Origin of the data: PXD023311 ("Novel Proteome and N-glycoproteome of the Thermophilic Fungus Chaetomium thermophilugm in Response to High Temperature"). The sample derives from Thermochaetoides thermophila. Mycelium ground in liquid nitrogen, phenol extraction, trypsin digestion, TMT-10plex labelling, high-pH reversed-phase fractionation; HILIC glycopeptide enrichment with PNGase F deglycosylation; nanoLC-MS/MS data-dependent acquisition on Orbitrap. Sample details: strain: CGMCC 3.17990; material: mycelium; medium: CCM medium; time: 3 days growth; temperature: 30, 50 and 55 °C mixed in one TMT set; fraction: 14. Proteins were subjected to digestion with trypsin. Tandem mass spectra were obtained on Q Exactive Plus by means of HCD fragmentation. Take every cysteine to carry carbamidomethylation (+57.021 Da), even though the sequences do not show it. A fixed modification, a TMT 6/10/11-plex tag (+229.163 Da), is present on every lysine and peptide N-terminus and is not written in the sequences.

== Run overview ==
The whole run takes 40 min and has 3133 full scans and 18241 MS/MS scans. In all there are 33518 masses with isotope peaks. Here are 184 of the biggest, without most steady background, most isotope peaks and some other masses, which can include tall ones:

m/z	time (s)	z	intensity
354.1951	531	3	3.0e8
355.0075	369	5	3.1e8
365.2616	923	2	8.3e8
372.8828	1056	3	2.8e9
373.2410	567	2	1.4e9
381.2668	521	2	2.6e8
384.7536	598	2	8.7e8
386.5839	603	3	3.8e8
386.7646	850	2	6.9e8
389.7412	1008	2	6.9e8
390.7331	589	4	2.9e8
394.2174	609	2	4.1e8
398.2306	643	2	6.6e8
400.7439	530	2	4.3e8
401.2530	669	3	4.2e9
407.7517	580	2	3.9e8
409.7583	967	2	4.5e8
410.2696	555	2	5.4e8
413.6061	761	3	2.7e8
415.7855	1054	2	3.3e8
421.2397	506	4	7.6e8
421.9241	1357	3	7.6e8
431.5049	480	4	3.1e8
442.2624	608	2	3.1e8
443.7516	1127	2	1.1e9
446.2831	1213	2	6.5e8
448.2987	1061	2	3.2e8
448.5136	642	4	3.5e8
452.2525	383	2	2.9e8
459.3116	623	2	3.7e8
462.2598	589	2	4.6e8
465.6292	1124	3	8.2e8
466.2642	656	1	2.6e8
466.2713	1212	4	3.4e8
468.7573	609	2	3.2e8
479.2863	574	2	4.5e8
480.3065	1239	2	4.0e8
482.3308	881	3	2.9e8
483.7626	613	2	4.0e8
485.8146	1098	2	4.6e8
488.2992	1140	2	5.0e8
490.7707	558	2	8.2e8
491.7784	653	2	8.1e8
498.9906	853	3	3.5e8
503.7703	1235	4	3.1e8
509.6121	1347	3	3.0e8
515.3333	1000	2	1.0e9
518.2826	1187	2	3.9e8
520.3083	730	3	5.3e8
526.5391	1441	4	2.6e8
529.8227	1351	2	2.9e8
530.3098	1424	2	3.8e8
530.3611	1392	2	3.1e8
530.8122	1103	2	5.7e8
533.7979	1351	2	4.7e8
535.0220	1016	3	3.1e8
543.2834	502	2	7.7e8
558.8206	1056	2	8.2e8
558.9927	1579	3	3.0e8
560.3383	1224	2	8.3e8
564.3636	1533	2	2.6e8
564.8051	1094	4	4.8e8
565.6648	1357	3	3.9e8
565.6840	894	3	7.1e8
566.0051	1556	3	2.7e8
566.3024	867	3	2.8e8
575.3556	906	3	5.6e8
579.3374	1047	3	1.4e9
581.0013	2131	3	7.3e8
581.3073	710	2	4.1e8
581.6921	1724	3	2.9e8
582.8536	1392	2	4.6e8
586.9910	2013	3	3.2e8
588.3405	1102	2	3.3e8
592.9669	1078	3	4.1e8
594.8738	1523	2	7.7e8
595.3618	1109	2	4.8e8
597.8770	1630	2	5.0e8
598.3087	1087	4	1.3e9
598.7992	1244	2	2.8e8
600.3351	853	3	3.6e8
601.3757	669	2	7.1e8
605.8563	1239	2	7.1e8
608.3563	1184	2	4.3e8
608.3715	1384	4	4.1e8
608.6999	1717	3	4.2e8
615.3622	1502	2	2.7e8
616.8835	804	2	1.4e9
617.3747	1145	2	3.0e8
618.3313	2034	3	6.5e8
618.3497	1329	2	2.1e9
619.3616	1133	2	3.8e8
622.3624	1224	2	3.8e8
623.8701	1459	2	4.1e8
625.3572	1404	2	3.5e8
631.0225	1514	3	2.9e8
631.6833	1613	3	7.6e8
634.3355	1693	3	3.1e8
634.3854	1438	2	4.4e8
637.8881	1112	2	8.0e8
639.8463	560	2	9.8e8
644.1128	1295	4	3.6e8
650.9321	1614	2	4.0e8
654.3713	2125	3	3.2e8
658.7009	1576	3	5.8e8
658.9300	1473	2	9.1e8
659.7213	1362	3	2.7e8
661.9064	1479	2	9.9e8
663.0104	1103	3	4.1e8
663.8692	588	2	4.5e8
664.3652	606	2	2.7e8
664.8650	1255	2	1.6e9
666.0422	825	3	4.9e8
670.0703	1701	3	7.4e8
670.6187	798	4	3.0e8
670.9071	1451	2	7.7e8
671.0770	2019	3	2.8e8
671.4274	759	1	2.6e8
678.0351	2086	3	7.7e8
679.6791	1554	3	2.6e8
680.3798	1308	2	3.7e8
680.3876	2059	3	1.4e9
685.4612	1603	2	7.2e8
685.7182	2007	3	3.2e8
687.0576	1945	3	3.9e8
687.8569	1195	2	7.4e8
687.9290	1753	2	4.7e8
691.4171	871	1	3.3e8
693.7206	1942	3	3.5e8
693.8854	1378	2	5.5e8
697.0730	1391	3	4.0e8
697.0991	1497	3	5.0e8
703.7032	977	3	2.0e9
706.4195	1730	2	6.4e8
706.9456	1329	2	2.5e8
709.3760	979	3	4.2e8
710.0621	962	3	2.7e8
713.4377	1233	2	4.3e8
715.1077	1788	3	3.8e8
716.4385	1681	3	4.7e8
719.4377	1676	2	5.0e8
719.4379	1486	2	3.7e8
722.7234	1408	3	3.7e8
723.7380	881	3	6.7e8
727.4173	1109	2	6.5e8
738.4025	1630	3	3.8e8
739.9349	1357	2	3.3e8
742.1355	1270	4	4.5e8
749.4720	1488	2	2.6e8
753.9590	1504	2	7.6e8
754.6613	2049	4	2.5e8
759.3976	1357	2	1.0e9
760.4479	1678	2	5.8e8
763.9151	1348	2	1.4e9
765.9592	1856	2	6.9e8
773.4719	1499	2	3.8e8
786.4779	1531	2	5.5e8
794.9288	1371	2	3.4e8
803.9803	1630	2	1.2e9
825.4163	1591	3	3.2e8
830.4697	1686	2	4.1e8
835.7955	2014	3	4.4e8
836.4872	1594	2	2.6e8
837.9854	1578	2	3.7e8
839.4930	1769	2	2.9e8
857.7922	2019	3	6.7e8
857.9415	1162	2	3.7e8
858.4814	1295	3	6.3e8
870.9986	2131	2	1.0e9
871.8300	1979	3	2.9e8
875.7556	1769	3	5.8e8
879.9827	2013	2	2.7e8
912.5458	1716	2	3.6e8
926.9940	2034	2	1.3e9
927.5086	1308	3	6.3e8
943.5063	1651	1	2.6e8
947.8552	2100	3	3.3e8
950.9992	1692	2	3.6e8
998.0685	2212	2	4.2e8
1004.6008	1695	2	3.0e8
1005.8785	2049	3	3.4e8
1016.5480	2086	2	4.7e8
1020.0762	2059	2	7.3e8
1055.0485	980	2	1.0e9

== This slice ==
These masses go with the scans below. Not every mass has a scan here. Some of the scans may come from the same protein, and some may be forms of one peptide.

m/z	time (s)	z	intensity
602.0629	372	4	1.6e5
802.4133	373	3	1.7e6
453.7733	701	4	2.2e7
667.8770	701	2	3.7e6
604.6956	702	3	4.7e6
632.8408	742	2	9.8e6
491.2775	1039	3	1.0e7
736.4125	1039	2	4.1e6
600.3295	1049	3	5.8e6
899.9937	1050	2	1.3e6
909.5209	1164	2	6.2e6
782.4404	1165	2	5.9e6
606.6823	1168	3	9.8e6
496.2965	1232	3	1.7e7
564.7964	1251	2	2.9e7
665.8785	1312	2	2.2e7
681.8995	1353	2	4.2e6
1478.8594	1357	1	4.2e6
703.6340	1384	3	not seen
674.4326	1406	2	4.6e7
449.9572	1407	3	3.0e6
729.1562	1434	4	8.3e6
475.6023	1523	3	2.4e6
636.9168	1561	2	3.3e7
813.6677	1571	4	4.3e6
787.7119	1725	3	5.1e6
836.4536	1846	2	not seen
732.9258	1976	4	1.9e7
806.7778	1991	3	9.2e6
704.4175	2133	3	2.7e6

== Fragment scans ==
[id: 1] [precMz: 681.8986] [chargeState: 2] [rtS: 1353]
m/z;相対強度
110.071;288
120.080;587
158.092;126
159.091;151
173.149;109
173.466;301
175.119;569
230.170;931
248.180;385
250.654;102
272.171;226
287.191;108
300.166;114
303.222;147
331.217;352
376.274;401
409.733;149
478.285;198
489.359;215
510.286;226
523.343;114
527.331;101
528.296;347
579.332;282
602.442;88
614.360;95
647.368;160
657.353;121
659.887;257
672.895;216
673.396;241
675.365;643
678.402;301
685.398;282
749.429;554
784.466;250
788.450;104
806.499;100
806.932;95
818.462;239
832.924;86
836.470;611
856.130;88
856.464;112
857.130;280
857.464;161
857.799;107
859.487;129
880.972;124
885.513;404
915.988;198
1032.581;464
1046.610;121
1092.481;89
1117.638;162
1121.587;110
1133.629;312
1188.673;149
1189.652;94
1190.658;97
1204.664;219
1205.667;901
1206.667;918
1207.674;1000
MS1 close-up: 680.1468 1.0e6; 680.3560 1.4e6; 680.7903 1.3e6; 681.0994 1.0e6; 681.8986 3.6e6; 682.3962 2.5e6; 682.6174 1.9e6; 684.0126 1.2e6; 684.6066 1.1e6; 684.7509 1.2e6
Putative peptide: TFTVASPLAAR
Certainty: 0.99
Peak identities:
120.080 immonium F
158.092 y1-NH3
175.119 y1
230.170 tag ion
300.166 y3-NH3
303.222 a1
331.217 b1
478.285 b2
527.331 y5
579.332 b3
614.360 y6
672.895 precursor-H2O(2+)
673.396 precursor-H2O(2+) 13C
678.402 b4
685.398 y7
784.466 y8
818.462 b6-H2O
836.470 b6
885.513 y9
1032.581 y10
1046.610 b8
1117.638 b9
1188.673 b10

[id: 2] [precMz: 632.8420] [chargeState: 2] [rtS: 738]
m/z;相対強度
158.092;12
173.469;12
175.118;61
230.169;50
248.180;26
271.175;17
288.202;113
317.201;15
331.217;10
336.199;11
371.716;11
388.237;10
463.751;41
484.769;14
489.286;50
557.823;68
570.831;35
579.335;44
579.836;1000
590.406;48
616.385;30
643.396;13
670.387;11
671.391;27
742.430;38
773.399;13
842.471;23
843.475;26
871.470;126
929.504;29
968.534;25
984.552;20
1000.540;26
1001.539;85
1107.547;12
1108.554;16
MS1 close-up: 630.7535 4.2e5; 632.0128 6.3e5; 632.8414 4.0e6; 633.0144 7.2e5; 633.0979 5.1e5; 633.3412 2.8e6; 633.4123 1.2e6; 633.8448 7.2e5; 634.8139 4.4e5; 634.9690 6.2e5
Putative peptide: QSQAEFVAR
Certainty: 0.45
Other contenders: SAELM[Oxidation]AELR, 0.15
Another sequence also explains some of the peaks.
Peak identities, assuming the first:
158.092 y1-NH3
175.118 y1
230.169 tag ion
773.399 b5
1001.539 b7-H2O

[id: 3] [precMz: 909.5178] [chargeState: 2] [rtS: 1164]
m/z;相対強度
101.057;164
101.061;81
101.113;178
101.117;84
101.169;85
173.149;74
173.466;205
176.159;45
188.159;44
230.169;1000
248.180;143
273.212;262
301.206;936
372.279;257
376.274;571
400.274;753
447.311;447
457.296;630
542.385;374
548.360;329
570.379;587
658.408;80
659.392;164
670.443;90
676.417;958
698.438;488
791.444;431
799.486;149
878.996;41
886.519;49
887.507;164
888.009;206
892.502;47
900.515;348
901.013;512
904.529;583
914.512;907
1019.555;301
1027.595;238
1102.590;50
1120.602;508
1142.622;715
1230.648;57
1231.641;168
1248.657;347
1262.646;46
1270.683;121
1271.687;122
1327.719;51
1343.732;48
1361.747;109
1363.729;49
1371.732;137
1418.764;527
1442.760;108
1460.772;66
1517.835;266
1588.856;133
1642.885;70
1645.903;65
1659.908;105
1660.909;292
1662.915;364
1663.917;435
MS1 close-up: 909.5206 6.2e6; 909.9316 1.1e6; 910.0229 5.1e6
Putative peptide: AVGIQTDIDQTAK
Certainty: 0.99
Peak identities:
230.169 tag ion
273.212 a1
301.206 b1
372.279 a2
376.274 y1
400.274 b2
447.311 y2
457.296 b3
542.385 a4
548.360 y3
570.379 b4
658.408 y4-H2O
659.392 y4-NH3
670.443 a5
676.417 y4
698.438 b5
791.444 y5
799.486 b6
886.519 y6-H2O
887.507 y6-NH3
900.515 precursor-H2O(2+)
901.013 precursor-NH3(2+)
904.529 y6
914.512 b7
1019.555 y7
1027.595 b8
1102.590 y8-H2O
1120.602 y8
1142.622 b9
1230.648 y9-H2O
1231.641 y9-NH3
1248.657 y9
1270.683 b10
1271.687 b10 13C
1343.732 y10-H2O
1361.747 y10
1371.732 b11
1418.764 y11
1442.760 b12
1517.835 y12

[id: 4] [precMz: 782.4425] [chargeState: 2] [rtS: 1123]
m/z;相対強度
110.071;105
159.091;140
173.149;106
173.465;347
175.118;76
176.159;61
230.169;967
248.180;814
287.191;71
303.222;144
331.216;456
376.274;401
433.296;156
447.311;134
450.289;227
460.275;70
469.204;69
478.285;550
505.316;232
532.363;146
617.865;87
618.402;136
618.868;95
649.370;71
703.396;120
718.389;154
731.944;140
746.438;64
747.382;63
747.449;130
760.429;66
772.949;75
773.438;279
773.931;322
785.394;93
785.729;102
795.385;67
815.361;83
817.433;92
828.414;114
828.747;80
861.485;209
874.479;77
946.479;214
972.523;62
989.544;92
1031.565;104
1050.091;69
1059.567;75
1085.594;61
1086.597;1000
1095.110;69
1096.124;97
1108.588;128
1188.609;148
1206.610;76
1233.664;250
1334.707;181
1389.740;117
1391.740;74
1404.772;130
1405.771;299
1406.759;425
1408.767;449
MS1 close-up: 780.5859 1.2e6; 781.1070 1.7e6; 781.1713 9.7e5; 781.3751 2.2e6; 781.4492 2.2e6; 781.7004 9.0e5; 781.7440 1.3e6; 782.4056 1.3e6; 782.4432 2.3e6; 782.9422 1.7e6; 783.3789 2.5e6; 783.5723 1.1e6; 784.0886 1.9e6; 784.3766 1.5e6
Putative peptide: TFPQNEIEK
Certainty: 0.99
Peak identities:
230.169 tag ion
303.222 a1
331.216 b1
376.274 y1
450.289 a2
460.275 b2-H2O
469.204 internal PQNE
478.285 b2
505.316 y2
618.402 y3
703.396 b4
747.449 y4
773.438 precursor-H2O(2+)
773.931 precursor-NH3(2+)
817.433 b5
861.485 y5
946.479 b6
972.523 y6-NH3
989.544 y6
1031.565 a7
1059.567 b7
1086.597 y7
1188.609 b8
1233.664 y8

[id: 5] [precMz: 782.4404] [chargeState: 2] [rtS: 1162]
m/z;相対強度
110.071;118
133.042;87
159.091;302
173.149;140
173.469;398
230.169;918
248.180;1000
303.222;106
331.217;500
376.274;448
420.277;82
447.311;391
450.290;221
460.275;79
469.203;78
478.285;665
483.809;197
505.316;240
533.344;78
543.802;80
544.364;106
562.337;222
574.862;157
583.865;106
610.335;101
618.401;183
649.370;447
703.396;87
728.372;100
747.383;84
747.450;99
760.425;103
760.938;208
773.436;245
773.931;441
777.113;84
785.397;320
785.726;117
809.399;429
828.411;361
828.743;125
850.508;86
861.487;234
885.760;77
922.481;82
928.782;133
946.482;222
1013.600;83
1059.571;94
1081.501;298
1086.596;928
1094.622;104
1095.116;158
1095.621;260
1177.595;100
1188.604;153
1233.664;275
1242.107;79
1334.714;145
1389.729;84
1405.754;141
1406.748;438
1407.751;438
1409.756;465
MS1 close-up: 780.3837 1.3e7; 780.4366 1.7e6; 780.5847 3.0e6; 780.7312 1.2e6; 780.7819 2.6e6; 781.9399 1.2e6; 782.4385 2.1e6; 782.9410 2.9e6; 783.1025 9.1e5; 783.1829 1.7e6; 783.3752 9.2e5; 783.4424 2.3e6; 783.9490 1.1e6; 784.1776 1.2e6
The same precursor as scan 4. The peaks in common include scan 4's b8, y1, y2, y3, y4, y5, y7 and y8.
Putative peptide: TFPQNEIEK
Certainty: 0.99
Peak identities:
230.169 tag ion
303.222 a1
331.217 b1
376.274 y1
450.290 a2
460.275 b2-H2O
469.203 internal PQNE
478.285 b2
505.316 y2
543.802 y7(2+)
618.401 y3
703.396 b4
747.450 y4
773.436 precursor-H2O(2+)
773.931 precursor-NH3(2+)
861.487 y5
946.482 b6
1059.571 b7
1086.596 y7
1188.604 b8
1233.664 y8

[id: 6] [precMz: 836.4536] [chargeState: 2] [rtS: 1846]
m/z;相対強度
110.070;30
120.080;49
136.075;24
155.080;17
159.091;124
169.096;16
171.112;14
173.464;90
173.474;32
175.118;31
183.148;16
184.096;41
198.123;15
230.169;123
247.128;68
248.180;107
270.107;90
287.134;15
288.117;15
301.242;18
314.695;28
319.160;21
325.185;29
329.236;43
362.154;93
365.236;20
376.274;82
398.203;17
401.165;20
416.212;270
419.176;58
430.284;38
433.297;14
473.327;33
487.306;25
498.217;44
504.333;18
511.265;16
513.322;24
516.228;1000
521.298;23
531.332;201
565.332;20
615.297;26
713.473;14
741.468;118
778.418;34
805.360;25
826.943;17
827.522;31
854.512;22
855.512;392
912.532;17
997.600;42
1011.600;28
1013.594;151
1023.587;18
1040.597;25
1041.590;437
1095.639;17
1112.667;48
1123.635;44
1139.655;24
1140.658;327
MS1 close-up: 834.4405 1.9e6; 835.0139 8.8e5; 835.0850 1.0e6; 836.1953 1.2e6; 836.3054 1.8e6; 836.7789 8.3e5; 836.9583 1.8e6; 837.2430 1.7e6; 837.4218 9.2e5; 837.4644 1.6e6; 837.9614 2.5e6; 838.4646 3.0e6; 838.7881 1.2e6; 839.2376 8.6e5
Putative peptide: not identified

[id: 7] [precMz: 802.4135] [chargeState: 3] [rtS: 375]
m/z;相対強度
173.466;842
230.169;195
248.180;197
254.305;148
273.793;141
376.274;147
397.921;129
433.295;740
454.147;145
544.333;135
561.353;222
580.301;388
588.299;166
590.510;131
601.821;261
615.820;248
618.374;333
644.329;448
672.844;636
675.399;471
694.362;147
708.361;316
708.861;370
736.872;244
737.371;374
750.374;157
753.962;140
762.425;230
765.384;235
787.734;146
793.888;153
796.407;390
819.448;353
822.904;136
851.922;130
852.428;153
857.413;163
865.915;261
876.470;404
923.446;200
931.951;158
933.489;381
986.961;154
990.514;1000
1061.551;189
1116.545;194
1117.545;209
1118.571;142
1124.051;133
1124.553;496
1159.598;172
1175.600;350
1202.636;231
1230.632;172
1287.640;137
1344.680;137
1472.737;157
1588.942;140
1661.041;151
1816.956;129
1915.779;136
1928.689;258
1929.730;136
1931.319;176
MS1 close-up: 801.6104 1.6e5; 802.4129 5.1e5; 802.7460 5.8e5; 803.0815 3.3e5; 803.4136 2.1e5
Putative peptide: RGTGAGTTGGGGAGGAGGGGSGGQGK
Certainty: 0.99
Peak identities:
230.169 tag ion
376.274 y1
433.295 y2
544.333 b3
561.353 y3
580.301 b12(2+)
588.299 y13(2+)
615.820 b13(2+)
618.374 y4
644.329 b14(2+)
672.844 b15(2+)
675.399 y5
708.361 b16(2+)
708.861 b16(2+) 13C
736.872 b17(2+)
737.371 b17(2+) 13C
762.425 y6
765.384 b18(2+)
793.888 b19(2+)
796.407 precursor-H2O(3+)
819.448 y7
857.413 b21-NH3(2+)
865.915 b21(2+)
876.470 y8
933.489 y9
986.961 b24(2+)
990.514 y10
1061.551 y11
1118.571 y12
1159.598 b12
1175.600 y13
1202.636 a13
1230.632 b13
1287.640 b14
1344.680 b15
1472.737 b17

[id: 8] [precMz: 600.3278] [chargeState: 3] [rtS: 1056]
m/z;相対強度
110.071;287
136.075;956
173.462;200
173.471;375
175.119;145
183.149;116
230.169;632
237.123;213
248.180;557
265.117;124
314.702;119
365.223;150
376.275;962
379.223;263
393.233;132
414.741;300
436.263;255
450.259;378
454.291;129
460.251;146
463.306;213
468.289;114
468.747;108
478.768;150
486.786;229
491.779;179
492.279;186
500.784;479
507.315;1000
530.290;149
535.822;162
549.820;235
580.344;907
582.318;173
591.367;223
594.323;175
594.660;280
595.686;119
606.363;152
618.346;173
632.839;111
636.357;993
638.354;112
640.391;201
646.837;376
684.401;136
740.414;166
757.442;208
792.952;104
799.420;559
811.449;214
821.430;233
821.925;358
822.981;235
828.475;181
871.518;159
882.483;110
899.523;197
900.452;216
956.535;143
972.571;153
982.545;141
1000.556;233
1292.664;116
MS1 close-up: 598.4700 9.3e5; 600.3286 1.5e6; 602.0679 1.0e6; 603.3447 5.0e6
Putative peptide: RLEEAATYEMK
Certainty: 0.99
Peak identities:
136.075 immonium Y
230.169 tag ion
237.123 internal TY-CO
265.117 internal TY
314.702 b3(2+)
376.275 y1
379.223 b4(2+)
414.741 b5(2+)
450.259 b6(2+)
491.779 b7-H2O(2+)
492.279 b7-H2O(2+) 13C
500.784 b7(2+)
507.315 y2
582.318 b8(2+)
594.323 precursor-H2O(3+)
594.660 precursor-H2O(3+) 13C
618.346 y3-H2O
636.357 y3
646.837 b9(2+)
740.414 b4-NH3
757.442 b4
799.420 y4
811.449 b5-NH3
828.475 b5
882.483 b6-NH3
972.571 a7
982.545 b7-H2O
1000.556 b7
1292.664 b9

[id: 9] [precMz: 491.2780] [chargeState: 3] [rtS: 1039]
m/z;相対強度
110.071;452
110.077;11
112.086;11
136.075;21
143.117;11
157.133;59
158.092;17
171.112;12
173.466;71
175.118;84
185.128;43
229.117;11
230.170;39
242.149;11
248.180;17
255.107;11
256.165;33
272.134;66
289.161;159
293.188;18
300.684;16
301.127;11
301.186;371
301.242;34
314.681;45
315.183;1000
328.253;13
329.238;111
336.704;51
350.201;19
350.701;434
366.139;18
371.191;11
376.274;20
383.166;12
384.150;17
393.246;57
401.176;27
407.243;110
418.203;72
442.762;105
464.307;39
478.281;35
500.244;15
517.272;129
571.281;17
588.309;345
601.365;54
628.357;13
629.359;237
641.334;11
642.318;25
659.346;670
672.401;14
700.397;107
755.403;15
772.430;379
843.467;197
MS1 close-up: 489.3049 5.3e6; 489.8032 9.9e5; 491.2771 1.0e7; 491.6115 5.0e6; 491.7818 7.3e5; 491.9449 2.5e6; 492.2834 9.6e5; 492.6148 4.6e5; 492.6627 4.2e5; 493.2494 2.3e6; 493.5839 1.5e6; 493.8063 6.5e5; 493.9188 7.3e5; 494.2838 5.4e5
Putative peptide: VYHALAAVENR
Certainty: 0.99
Peak identities:
110.071 immonium H
112.086 immonium R-NH3
136.075 immonium Y
143.117 internal AV-CO
157.133 internal AL-CO
158.092 y1-NH3
171.112 internal AV
175.118 y1
185.128 internal AL
229.117 internal VE
230.170 tag ion
242.149 internal AAV
256.165 internal ALA
272.134 y2-NH3
289.161 y2
301.127 internal YH
301.242 a1
315.183 b3(2+)
329.238 b1
350.701 b4(2+)
371.191 internal AAVE
401.176 y3-NH3
407.243 b5(2+)
418.203 y3
442.762 b6(2+)
464.307 a2
478.281 b7(2+)
500.244 y4-NH3
517.272 y4
571.281 y5-NH3
588.309 y5
601.365 a3
629.359 b3
641.334 y6-H2O
642.318 y6-NH3
659.346 y6
672.401 a4
700.397 b4
755.403 y7-NH3
772.430 y7
843.467 y8

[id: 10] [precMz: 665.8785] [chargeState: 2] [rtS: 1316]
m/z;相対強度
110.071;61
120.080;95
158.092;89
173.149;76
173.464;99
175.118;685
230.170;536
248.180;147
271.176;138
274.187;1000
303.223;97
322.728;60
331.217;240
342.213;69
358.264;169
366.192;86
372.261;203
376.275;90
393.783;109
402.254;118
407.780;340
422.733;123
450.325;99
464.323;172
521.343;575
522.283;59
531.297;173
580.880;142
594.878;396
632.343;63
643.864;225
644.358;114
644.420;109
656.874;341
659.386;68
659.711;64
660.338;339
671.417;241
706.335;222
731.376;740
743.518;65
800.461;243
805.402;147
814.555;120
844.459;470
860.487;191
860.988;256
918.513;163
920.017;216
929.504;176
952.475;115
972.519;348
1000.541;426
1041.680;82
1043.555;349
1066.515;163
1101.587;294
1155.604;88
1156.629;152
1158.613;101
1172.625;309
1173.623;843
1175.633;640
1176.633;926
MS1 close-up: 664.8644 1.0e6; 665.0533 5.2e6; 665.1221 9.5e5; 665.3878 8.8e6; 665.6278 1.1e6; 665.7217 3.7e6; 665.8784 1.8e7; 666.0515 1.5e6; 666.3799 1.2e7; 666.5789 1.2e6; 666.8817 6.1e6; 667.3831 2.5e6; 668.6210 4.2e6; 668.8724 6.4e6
Putative peptide: TAEEAIQALR
Certainty: 0.99
Peak identities:
158.092 y1-NH3
175.118 y1
230.170 tag ion
271.176 y2-NH3
303.223 a1
331.217 b1
342.213 y3-NH3
402.254 b2
531.297 b3
632.343 a4
656.874 precursor-H2O(2+)
660.338 b4
671.417 y6
731.376 b5
800.461 y7
844.459 b6
929.504 y8
972.519 b7
1000.541 y9
1043.555 b8
1156.629 b9
Another precursor seems to contribute: KGVAINFVTSEDVR (3+), giving y2 274.187, y6 706.335, b3 743.518, y7 805.402, b4 814.555, y8 952.475, b6 1041.680, y9 1066.515

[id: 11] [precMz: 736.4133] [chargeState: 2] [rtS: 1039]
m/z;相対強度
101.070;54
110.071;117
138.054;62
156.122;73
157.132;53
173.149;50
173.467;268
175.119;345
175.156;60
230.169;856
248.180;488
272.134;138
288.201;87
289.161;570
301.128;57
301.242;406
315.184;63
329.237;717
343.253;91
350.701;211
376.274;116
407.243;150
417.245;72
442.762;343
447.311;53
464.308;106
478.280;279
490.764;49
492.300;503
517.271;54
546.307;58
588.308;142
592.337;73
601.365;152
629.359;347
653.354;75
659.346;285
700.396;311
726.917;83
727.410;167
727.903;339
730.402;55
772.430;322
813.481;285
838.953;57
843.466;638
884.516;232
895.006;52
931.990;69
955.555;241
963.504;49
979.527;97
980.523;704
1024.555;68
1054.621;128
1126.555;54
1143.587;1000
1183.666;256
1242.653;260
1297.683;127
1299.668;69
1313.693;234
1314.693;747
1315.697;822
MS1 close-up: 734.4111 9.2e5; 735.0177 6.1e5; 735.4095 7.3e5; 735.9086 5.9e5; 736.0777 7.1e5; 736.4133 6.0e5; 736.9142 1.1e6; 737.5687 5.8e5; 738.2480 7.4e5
Same neutral mass as scan 9, at another charge and at about the same time. The peaks in common include scan 9's b7(2+), y1, y2, y4, y5, y6, y7 and y8.
Putative peptide: VYHALAAVENR
Certainty: 0.99
Peak identities:
110.071 immonium H
175.119 y1
230.169 tag ion
272.134 y2-NH3
289.161 y2
301.128 internal YH
301.242 a1
329.237 b1
407.243 b5(2+)
442.762 b6(2+)
464.308 a2
478.280 b7(2+)
490.764 y9(2+)
492.300 b2
517.271 y4
588.308 y5
592.337 b9(2+)
601.365 a3
629.359 b3
659.346 y6
700.396 b4
727.410 precursor-H2O(2+)
727.903 precursor-NH3(2+)
772.430 y7
813.481 b5
843.466 y8
884.516 b6
955.555 b7
963.504 y9-NH3
980.523 y9
1054.621 b8
1126.555 y10-NH3
1143.587 y10
1183.666 b9

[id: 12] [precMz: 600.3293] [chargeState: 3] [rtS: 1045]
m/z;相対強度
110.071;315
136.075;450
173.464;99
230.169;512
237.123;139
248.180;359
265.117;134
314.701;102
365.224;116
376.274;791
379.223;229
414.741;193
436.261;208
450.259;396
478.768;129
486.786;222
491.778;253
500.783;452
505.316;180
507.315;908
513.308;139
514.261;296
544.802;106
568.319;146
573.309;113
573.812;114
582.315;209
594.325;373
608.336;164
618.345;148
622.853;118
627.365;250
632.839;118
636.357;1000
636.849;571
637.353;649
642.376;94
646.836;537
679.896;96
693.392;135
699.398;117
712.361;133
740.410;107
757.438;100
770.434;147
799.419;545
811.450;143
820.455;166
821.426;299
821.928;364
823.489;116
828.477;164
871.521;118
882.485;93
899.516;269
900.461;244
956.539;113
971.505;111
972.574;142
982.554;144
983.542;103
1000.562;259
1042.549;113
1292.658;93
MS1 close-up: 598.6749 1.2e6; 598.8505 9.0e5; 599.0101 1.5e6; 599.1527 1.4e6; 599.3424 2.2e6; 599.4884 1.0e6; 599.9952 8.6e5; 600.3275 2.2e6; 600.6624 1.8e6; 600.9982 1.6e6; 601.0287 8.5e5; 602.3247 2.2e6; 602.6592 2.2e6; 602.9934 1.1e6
Same precursor as scan 8 and at about the same time. Shared peaks include scan 8's b7(2+), b8(2+), b9, b9(2+), y1, y2, y3 and y4.
Putative peptide: RLEEAATYEMK
Certainty: 0.99
Peak identities:
136.075 immonium Y
230.169 tag ion
237.123 internal TY-CO
265.117 internal TY
314.701 b3(2+)
376.274 y1
379.223 b4(2+)
414.741 b5(2+)
450.259 b6(2+)
491.778 b7-H2O(2+)
500.783 b7(2+)
507.315 y2
573.309 b8-H2O(2+)
573.812 b8-H2O(2+) 13C
582.315 b8(2+)
594.325 precursor-H2O(3+)
618.345 y3-H2O
636.357 y3
646.836 b9(2+)
712.361 b10(2+)
740.410 b4-NH3
757.438 b4
799.419 y4
811.450 b5-NH3
828.477 b5
871.521 a6
882.485 b6-NH3
899.516 b6
900.461 y5
971.505 y6
982.554 b7-H2O
983.542 b7-NH3
1000.562 b7
1042.549 y7
1292.658 b9

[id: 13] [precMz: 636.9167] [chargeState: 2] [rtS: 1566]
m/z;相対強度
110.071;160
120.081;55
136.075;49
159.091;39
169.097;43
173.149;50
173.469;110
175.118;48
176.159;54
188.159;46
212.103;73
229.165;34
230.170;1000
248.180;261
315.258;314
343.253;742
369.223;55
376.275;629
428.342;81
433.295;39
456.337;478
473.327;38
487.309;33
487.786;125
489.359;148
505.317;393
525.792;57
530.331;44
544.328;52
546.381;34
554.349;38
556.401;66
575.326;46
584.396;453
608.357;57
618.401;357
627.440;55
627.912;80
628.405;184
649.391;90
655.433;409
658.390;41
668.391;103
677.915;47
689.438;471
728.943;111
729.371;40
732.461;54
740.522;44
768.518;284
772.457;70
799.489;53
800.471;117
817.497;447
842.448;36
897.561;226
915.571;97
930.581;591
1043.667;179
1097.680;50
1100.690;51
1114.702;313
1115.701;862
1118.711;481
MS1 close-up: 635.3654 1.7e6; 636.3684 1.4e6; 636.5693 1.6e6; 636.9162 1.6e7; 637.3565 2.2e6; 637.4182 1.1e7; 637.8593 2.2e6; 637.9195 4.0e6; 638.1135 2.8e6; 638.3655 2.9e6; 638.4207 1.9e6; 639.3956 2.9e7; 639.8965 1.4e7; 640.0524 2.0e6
Putative peptide: LLQAIEK
Certainty: 0.99
Peak identities:
230.170 tag ion
315.258 a1
343.253 b1
376.275 y1
428.342 a2
456.337 b2
487.309 y2-H2O
505.317 y2
556.401 a3
584.396 b3
618.401 y3
627.440 a4
627.912 precursor-H2O(2+)
628.405 precursor-NH3(2+)
655.433 b4
689.438 y4
740.522 a5
768.518 b5
799.489 y5-H2O
800.471 y5-NH3
817.497 y5
897.561 b6
930.581 y6

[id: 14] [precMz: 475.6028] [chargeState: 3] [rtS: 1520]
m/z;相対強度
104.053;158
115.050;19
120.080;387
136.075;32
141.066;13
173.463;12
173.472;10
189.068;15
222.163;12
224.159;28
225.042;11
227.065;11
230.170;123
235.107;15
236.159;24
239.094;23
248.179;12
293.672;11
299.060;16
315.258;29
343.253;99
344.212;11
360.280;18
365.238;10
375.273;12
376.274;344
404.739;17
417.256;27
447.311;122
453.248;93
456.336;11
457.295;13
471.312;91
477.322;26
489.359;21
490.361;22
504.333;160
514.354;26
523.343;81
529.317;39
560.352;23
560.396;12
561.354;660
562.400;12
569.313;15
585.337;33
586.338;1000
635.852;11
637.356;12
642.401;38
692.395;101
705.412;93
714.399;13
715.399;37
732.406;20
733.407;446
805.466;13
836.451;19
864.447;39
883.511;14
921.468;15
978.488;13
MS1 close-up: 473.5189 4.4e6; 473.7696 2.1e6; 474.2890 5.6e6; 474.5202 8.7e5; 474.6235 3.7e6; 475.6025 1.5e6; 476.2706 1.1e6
Putative peptide: IQDFMGGAK
Certainty: 0.99
Peak identities:
104.053 immonium M
115.050 internal GG
120.080 immonium F
189.068 internal MG
224.159 y2(2+)
230.170 tag ion
315.258 a1
343.253 b1
376.274 y1
447.311 y2
471.312 b2
504.333 y3
561.354 y4
569.313 b3-NH3
586.338 b3
692.395 y5
705.412 a4
715.399 b4-H2O
733.407 b4
836.451 a5
864.447 b5
921.468 b6
978.488 b7

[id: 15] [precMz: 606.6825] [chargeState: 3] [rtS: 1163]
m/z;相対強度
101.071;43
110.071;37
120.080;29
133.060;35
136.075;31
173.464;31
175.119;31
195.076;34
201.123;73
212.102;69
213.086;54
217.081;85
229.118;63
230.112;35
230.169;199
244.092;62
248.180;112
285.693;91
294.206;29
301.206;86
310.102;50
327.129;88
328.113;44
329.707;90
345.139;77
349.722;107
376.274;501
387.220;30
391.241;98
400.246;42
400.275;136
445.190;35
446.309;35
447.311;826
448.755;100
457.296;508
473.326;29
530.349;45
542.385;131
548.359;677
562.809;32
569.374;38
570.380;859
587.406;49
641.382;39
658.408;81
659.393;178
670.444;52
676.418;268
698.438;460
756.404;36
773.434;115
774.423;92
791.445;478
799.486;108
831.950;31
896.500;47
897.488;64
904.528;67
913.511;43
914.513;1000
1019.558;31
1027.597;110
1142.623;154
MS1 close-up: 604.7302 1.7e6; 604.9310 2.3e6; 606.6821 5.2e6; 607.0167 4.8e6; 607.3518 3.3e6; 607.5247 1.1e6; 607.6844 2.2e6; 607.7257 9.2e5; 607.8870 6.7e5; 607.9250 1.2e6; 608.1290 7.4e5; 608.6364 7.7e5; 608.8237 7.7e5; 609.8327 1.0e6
The same neutral mass as scan 3, at another charge and at about the same time. Recurring here: that scan's b9, y1, y2, y3, y4, y5, y6 and y7.
Putative peptide: AVGIQTDIDQTAK
Certainty: 0.99
Peak identities:
101.071 immonium Q
201.123 internal DI-CO
212.102 internal QT-H2O
217.081 internal TD
229.118 internal DI
230.112 internal QT
230.169 tag ion
244.092 internal DQ
301.206 b1
327.129 internal QTD-H2O
329.707 y4-H2O(2+)
345.139 internal QTD
376.274 y1
387.220 y5-H2O(2+)
400.275 b2
445.190 internal TDID
447.311 y2
457.296 b3
530.349 y3-H2O
542.385 a4
548.359 y3
570.380 b4
658.408 y4-H2O
659.393 y4-NH3
670.444 a5
676.418 y4
698.438 b5
773.434 y5-H2O
774.423 y5-NH3
791.445 y5
799.486 b6
896.500 b7-H2O
897.488 b7-NH3
904.528 y6
914.513 b7
1019.558 y7
1027.597 b8
1142.623 b9

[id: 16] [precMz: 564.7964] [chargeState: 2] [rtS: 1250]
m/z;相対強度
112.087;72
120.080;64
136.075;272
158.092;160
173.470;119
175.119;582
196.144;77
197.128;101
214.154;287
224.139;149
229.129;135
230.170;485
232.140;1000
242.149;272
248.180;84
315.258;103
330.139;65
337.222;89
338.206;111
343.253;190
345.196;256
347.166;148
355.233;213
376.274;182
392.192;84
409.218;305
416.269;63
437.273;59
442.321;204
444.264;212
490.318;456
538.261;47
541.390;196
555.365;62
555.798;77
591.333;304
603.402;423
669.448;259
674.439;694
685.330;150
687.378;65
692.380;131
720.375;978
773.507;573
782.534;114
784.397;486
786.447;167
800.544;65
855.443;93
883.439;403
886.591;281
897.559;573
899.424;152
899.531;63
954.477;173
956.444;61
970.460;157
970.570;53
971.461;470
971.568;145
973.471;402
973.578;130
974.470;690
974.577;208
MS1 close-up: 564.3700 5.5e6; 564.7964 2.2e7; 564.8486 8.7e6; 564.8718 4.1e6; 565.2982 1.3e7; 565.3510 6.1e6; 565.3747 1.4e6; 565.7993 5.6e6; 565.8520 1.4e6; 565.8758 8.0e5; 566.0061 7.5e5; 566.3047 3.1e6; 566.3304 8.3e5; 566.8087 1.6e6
Putative peptide: DVFEYAR
Certainty: 0.99
Peak identities:
112.087 immonium R-NH3
120.080 immonium F
136.075 immonium Y
158.092 y1-NH3
175.119 y1
229.129 y2-NH3
230.170 tag ion
345.196 b1
392.192 y3-NH3
409.218 y3
416.269 a2
444.264 b2
538.261 y4
591.333 b3
685.330 y5
692.380 a4
720.375 b4
784.397 y6
855.443 a5
883.439 b5
954.477 b6

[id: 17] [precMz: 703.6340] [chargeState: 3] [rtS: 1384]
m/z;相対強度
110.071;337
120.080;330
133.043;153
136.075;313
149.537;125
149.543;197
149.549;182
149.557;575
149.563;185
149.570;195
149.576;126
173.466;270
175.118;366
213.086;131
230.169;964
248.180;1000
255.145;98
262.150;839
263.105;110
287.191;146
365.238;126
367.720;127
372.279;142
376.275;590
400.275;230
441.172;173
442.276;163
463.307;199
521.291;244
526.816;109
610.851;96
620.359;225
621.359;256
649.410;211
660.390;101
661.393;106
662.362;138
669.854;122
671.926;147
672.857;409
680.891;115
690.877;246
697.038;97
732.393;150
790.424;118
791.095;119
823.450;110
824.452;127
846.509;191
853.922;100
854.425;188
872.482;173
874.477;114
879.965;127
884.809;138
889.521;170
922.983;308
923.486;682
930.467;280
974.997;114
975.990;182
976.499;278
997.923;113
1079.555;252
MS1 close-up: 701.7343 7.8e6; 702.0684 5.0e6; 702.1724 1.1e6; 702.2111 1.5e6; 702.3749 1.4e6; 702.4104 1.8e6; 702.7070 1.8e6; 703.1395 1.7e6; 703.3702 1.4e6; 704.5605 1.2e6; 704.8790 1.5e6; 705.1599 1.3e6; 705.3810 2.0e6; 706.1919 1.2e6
Putative peptide: unknown

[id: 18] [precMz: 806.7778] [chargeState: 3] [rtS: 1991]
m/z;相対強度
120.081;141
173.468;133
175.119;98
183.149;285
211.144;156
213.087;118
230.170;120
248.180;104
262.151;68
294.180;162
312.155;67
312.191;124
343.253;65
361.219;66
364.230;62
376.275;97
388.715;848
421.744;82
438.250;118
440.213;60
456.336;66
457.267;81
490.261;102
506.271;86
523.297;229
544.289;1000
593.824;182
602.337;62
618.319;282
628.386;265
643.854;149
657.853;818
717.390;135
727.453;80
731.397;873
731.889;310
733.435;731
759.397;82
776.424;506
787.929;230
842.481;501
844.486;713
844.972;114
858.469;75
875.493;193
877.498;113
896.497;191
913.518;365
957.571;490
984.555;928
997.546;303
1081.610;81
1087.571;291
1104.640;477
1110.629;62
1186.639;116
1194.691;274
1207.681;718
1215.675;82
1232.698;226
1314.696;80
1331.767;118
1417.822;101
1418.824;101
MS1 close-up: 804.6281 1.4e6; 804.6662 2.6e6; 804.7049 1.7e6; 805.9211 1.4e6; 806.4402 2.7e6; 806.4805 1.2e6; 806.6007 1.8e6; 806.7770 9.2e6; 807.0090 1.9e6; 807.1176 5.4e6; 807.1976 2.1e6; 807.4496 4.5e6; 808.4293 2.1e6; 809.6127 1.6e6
Putative peptide: RFGADVPDVQFLLLQEVSR
Certainty: 0.99
Peak identities:
120.081 immonium F
175.119 y1
213.087 internal PD
230.170 tag ion
262.151 y2
312.155 internal DVP
361.219 y3
388.715 b5(2+)
438.250 b6(2+)
440.213 internal PDVQ
490.261 y4
544.289 b8(2+)
593.824 b9(2+)
618.319 y5
657.853 b10(2+)
731.397 y6
759.397 b5-NH3
776.424 b5
787.929 b12(2+)
844.486 y7
858.469 b6-NH3
875.493 b6
957.571 y8
1087.571 b8
1104.640 y9
1186.639 b9
1215.675 y10-NH3
1232.698 y10
1314.696 b10
1331.767 y11

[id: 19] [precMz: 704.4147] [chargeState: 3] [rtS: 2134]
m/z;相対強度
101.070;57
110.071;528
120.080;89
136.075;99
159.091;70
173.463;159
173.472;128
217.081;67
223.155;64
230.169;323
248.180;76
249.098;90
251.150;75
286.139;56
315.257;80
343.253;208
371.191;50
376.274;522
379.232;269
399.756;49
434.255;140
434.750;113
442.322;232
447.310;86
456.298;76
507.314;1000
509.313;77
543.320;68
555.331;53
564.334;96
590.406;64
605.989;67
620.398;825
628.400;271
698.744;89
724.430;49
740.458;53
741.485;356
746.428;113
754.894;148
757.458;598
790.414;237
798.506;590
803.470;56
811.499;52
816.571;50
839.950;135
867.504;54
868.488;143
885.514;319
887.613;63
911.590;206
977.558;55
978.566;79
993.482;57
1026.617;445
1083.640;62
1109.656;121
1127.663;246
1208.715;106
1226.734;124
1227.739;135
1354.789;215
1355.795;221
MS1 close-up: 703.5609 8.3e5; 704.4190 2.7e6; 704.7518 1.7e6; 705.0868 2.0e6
Putative peptide: IVWLGIDTVQHLMK
Certainty: 0.99
Peak identities:
101.070 immonium Q
110.071 immonium H
159.091 immonium W
217.081 internal DT
223.155 internal HL-CO
230.169 tag ion
251.150 internal HL
286.139 internal GID
315.257 a1
343.253 b1
376.274 y1
379.232 y4(2+)
434.750 y5-NH3(2+)
442.322 b2
507.314 y2
543.320 y7(2+)
620.398 y3
628.400 b3
698.744 precursor-NH3(3+)
741.485 b4
746.428 b11(2+)
757.458 y4
798.506 b5
868.488 b13(2+)
885.514 y5
911.590 b6
1026.617 b7
1109.656 b8-H2O
1127.663 b8
1208.715 b9-H2O
1226.734 b9
1227.739 b9 13C
1354.789 b10
1355.795 b10 13C

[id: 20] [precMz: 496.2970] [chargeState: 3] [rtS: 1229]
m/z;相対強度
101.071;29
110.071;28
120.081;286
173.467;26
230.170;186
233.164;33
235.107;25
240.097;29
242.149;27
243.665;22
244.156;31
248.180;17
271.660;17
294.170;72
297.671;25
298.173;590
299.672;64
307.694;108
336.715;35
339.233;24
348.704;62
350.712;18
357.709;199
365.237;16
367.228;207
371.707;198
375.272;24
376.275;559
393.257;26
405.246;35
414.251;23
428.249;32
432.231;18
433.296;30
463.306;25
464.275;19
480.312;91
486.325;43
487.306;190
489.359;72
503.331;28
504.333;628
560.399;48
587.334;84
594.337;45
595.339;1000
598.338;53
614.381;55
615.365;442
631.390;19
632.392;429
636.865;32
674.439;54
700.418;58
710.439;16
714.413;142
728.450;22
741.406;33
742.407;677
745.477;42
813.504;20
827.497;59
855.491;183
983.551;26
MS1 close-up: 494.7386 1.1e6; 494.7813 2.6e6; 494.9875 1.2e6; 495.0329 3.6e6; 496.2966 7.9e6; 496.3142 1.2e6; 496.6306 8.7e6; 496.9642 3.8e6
Putative peptide: HLDFLQQK
Certainty: 0.99
Peak identities:
101.071 immonium Q
110.071 immonium H
120.081 immonium F
230.170 tag ion
242.149 internal LQ
244.156 y2-NH3(2+)
298.173 b3(2+)
339.233 a1
367.228 b1
371.707 b4(2+)
376.275 y1
428.249 b5(2+)
480.312 b2
486.325 y2-H2O
487.306 y2-NH3
504.333 y2
595.339 b3
614.381 y3-H2O
615.365 y3-NH3
632.392 y3
714.413 a4
728.450 y4-NH3
742.407 b4
745.477 y4
827.497 a5
855.491 b5
983.551 b6

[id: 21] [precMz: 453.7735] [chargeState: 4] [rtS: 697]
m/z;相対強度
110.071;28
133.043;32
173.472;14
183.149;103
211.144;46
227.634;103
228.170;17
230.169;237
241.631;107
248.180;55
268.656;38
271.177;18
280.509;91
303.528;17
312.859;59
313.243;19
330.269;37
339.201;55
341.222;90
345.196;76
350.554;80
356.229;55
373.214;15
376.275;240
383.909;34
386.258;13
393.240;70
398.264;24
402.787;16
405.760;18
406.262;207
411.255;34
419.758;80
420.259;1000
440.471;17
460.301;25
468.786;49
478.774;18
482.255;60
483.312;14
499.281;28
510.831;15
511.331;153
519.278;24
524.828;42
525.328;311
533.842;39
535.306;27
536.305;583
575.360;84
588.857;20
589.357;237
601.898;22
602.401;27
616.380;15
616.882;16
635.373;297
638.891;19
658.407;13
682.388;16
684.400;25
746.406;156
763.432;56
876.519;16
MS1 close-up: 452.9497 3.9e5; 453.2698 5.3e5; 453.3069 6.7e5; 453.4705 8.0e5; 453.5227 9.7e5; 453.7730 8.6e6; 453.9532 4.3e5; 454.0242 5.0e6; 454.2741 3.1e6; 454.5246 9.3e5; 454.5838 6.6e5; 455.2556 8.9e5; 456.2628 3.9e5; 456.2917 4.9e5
Putative peptide: DHKPLQVCK
Certainty: 0.99
Peak identities:
110.071 immonium H
133.043 immonium C(cam)
183.149 internal PL-CO
211.144 internal PL
230.169 tag ion
241.631 b2(2+)
268.656 y2(2+)
280.509 b3(3+)
312.859 b4(3+)
339.201 internal PLQ
345.196 b1
350.554 b5(3+)
376.275 y1
393.240 b6(3+)
411.255 b3-H2O(2+)
420.259 b3(2+)
468.786 b4(2+)
478.774 y6-NH3(2+)
482.255 b2
519.278 y2-NH3
525.328 b5(2+)
536.305 y2
589.357 b6(2+)
635.373 y3
638.891 b7(2+)
746.406 y4-NH3
763.432 y4
876.519 y5

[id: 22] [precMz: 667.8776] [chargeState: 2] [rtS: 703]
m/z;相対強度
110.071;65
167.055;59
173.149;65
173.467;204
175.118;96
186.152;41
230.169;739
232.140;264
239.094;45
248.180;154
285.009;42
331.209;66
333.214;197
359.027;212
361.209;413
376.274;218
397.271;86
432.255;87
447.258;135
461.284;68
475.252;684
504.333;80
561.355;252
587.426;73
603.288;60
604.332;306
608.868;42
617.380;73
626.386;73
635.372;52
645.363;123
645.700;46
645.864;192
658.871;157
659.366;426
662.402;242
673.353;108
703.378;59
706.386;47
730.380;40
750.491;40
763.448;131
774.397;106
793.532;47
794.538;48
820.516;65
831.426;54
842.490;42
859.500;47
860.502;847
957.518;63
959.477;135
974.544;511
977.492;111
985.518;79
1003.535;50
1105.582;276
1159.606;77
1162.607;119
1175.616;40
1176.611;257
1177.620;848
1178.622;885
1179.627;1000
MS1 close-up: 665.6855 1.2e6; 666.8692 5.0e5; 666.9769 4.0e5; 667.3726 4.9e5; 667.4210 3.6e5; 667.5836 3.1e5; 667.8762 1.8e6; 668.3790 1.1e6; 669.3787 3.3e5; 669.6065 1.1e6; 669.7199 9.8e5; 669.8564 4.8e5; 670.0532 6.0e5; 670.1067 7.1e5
Putative peptide: MNPTTGQK
Certainty: 0.99
Peak identities:
230.169 tag ion
333.214 a1
361.209 b1
376.274 y1
447.258 a2
475.252 b2
504.333 y2
561.355 y3
658.871 precursor-H2O(2+)
659.366 precursor-NH3(2+)
662.402 y4
673.353 b4
763.448 y5
774.397 b5
831.426 b6
842.490 y6-H2O
860.502 y6
957.518 y7-NH3
959.477 b7
974.544 y7

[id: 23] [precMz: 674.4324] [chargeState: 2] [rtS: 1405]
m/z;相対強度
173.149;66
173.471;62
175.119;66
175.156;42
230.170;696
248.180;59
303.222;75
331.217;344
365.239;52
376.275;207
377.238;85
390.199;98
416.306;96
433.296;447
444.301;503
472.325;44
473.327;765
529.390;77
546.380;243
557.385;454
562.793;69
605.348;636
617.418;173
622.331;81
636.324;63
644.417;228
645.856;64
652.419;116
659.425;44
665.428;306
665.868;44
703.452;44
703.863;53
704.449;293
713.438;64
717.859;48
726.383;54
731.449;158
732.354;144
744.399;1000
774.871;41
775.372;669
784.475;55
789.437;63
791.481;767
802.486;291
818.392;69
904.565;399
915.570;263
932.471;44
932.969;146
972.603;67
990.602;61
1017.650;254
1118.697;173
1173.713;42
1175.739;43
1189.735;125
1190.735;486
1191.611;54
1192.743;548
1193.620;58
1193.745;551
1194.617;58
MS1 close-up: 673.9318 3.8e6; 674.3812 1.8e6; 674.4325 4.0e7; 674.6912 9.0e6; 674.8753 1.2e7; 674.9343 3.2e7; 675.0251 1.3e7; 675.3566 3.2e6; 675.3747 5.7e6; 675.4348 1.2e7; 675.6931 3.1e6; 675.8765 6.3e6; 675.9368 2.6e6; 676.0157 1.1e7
Putative peptide: TLISSAIGK
Certainty: 0.99
Peak identities:
230.170 tag ion
303.222 a1
331.217 b1
376.275 y1
416.306 a2
433.296 y2
444.301 b2
529.390 a3
546.380 y3
557.385 b3
617.418 y4
644.417 b4
665.428 precursor-H2O(2+)
703.452 a5
704.449 y5
713.438 b5-H2O
731.449 b5
784.475 b6-H2O
791.481 y6
802.486 b6
904.565 y7
915.570 b7
1017.650 y8

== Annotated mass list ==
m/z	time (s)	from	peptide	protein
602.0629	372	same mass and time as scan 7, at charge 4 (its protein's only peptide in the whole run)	RGTGAGTTGGGGAGGAGGGGSGGQGK	Uncharacterized protein (G0SC21) (rests on one peptide)
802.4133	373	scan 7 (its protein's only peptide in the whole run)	RGTGAGTTGGGGAGGAGGGGSGGQGK	Uncharacterized protein (G0SC21) (rests on one peptide)
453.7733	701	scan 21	DHKPLQVCK	CTHT_0029840
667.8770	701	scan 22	MNPTTGQK	CTHT_0029840
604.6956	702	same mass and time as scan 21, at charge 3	DHKPLQVCK	CTHT_0029840
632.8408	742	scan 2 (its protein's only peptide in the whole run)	QSQAEFVAR (only a guess)	Uncharacterized protein (G0S5Z0), if the peptide is right (rests on one peptide)
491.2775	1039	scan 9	VYHALAAVENR	Protein kinase domain-containing protein (G0S7N3)
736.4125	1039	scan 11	VYHALAAVENR	Protein kinase domain-containing protein (G0S7N3)
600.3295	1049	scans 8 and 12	RLEEAATYEMK	Protein kinase domain-containing protein (G0S7N3)
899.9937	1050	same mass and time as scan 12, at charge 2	RLEEAATYEMK	Protein kinase domain-containing protein (G0S7N3)
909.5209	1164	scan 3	AVGIQTDIDQTAK	DNA replication licensing factor MCM5 (G0S7R5)
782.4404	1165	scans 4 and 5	TFPQNEIEK	Acyl-CoA desaturase (G0S862)
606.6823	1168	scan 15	AVGIQTDIDQTAK	DNA replication licensing factor MCM5 (G0S7R5)
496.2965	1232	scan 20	HLDFLQQK	Protein kinase domain-containing protein (G0S7N3)
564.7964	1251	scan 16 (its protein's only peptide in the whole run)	DVFEYAR	Uncharacterized protein (G0RZ45) (rests on one peptide)
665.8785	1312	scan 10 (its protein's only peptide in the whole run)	TAEEAIQALR	Lysine decarboxylase-like protein (G0S7I1) (rests on one peptide)
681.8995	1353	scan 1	TFTVASPLAAR	Protein kinase domain-containing protein (G0S7N3)
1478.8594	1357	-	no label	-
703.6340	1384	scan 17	no label	-
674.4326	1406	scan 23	TLISSAIGK	Acyl-CoA desaturase (G0S862)
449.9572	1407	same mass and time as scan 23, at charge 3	TLISSAIGK	Acyl-CoA desaturase (G0S862)
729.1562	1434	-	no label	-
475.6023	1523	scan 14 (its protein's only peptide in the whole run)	IQDFMGGAK	Crh-like protein (G0SA20) (rests on one peptide)
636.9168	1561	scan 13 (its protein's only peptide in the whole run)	LLQAIEK	Peptidyl-prolyl cis-trans isomerase (G0SHH8) (rests on one peptide)
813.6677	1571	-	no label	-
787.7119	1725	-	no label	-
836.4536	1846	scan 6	no label	-
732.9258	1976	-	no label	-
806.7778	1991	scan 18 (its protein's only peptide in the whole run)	RFGADVPDVQFLLLQEVSR	Putative RNA-binding protein (G0S271) (rests on one peptide)
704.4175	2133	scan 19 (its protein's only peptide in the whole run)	IVWLGIDTVQHLMK	Uncharacterized protein (G0S6P3) (rests on one peptide)

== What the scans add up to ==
- Scans 1, 8, 9, 11, 12 and 20: 4 peptides of Protein kinase domain-containing protein (CTHT_0036940, G0S7N3, Chaetomium thermophilum). These scans cover residues 69-79, 146-153, 213-223 and 597-607 of its 676 residues.
- Scans 4, 5 and 23: 2 peptides of Acyl-CoA desaturase (CTHT_0029500, G0S862, Chaetomium thermophilum). These scans cover residues 318-326 and 392-400 of its 479 residues.
- Scans 21 and 22: 2 peptides of Eukaryotic translation initiation factor 5B (CTHT_0029840, G0S8G9, Chaetomium thermophilum). These scans cover residues 1020-1027 and 1041-1049 of its 1116 residues.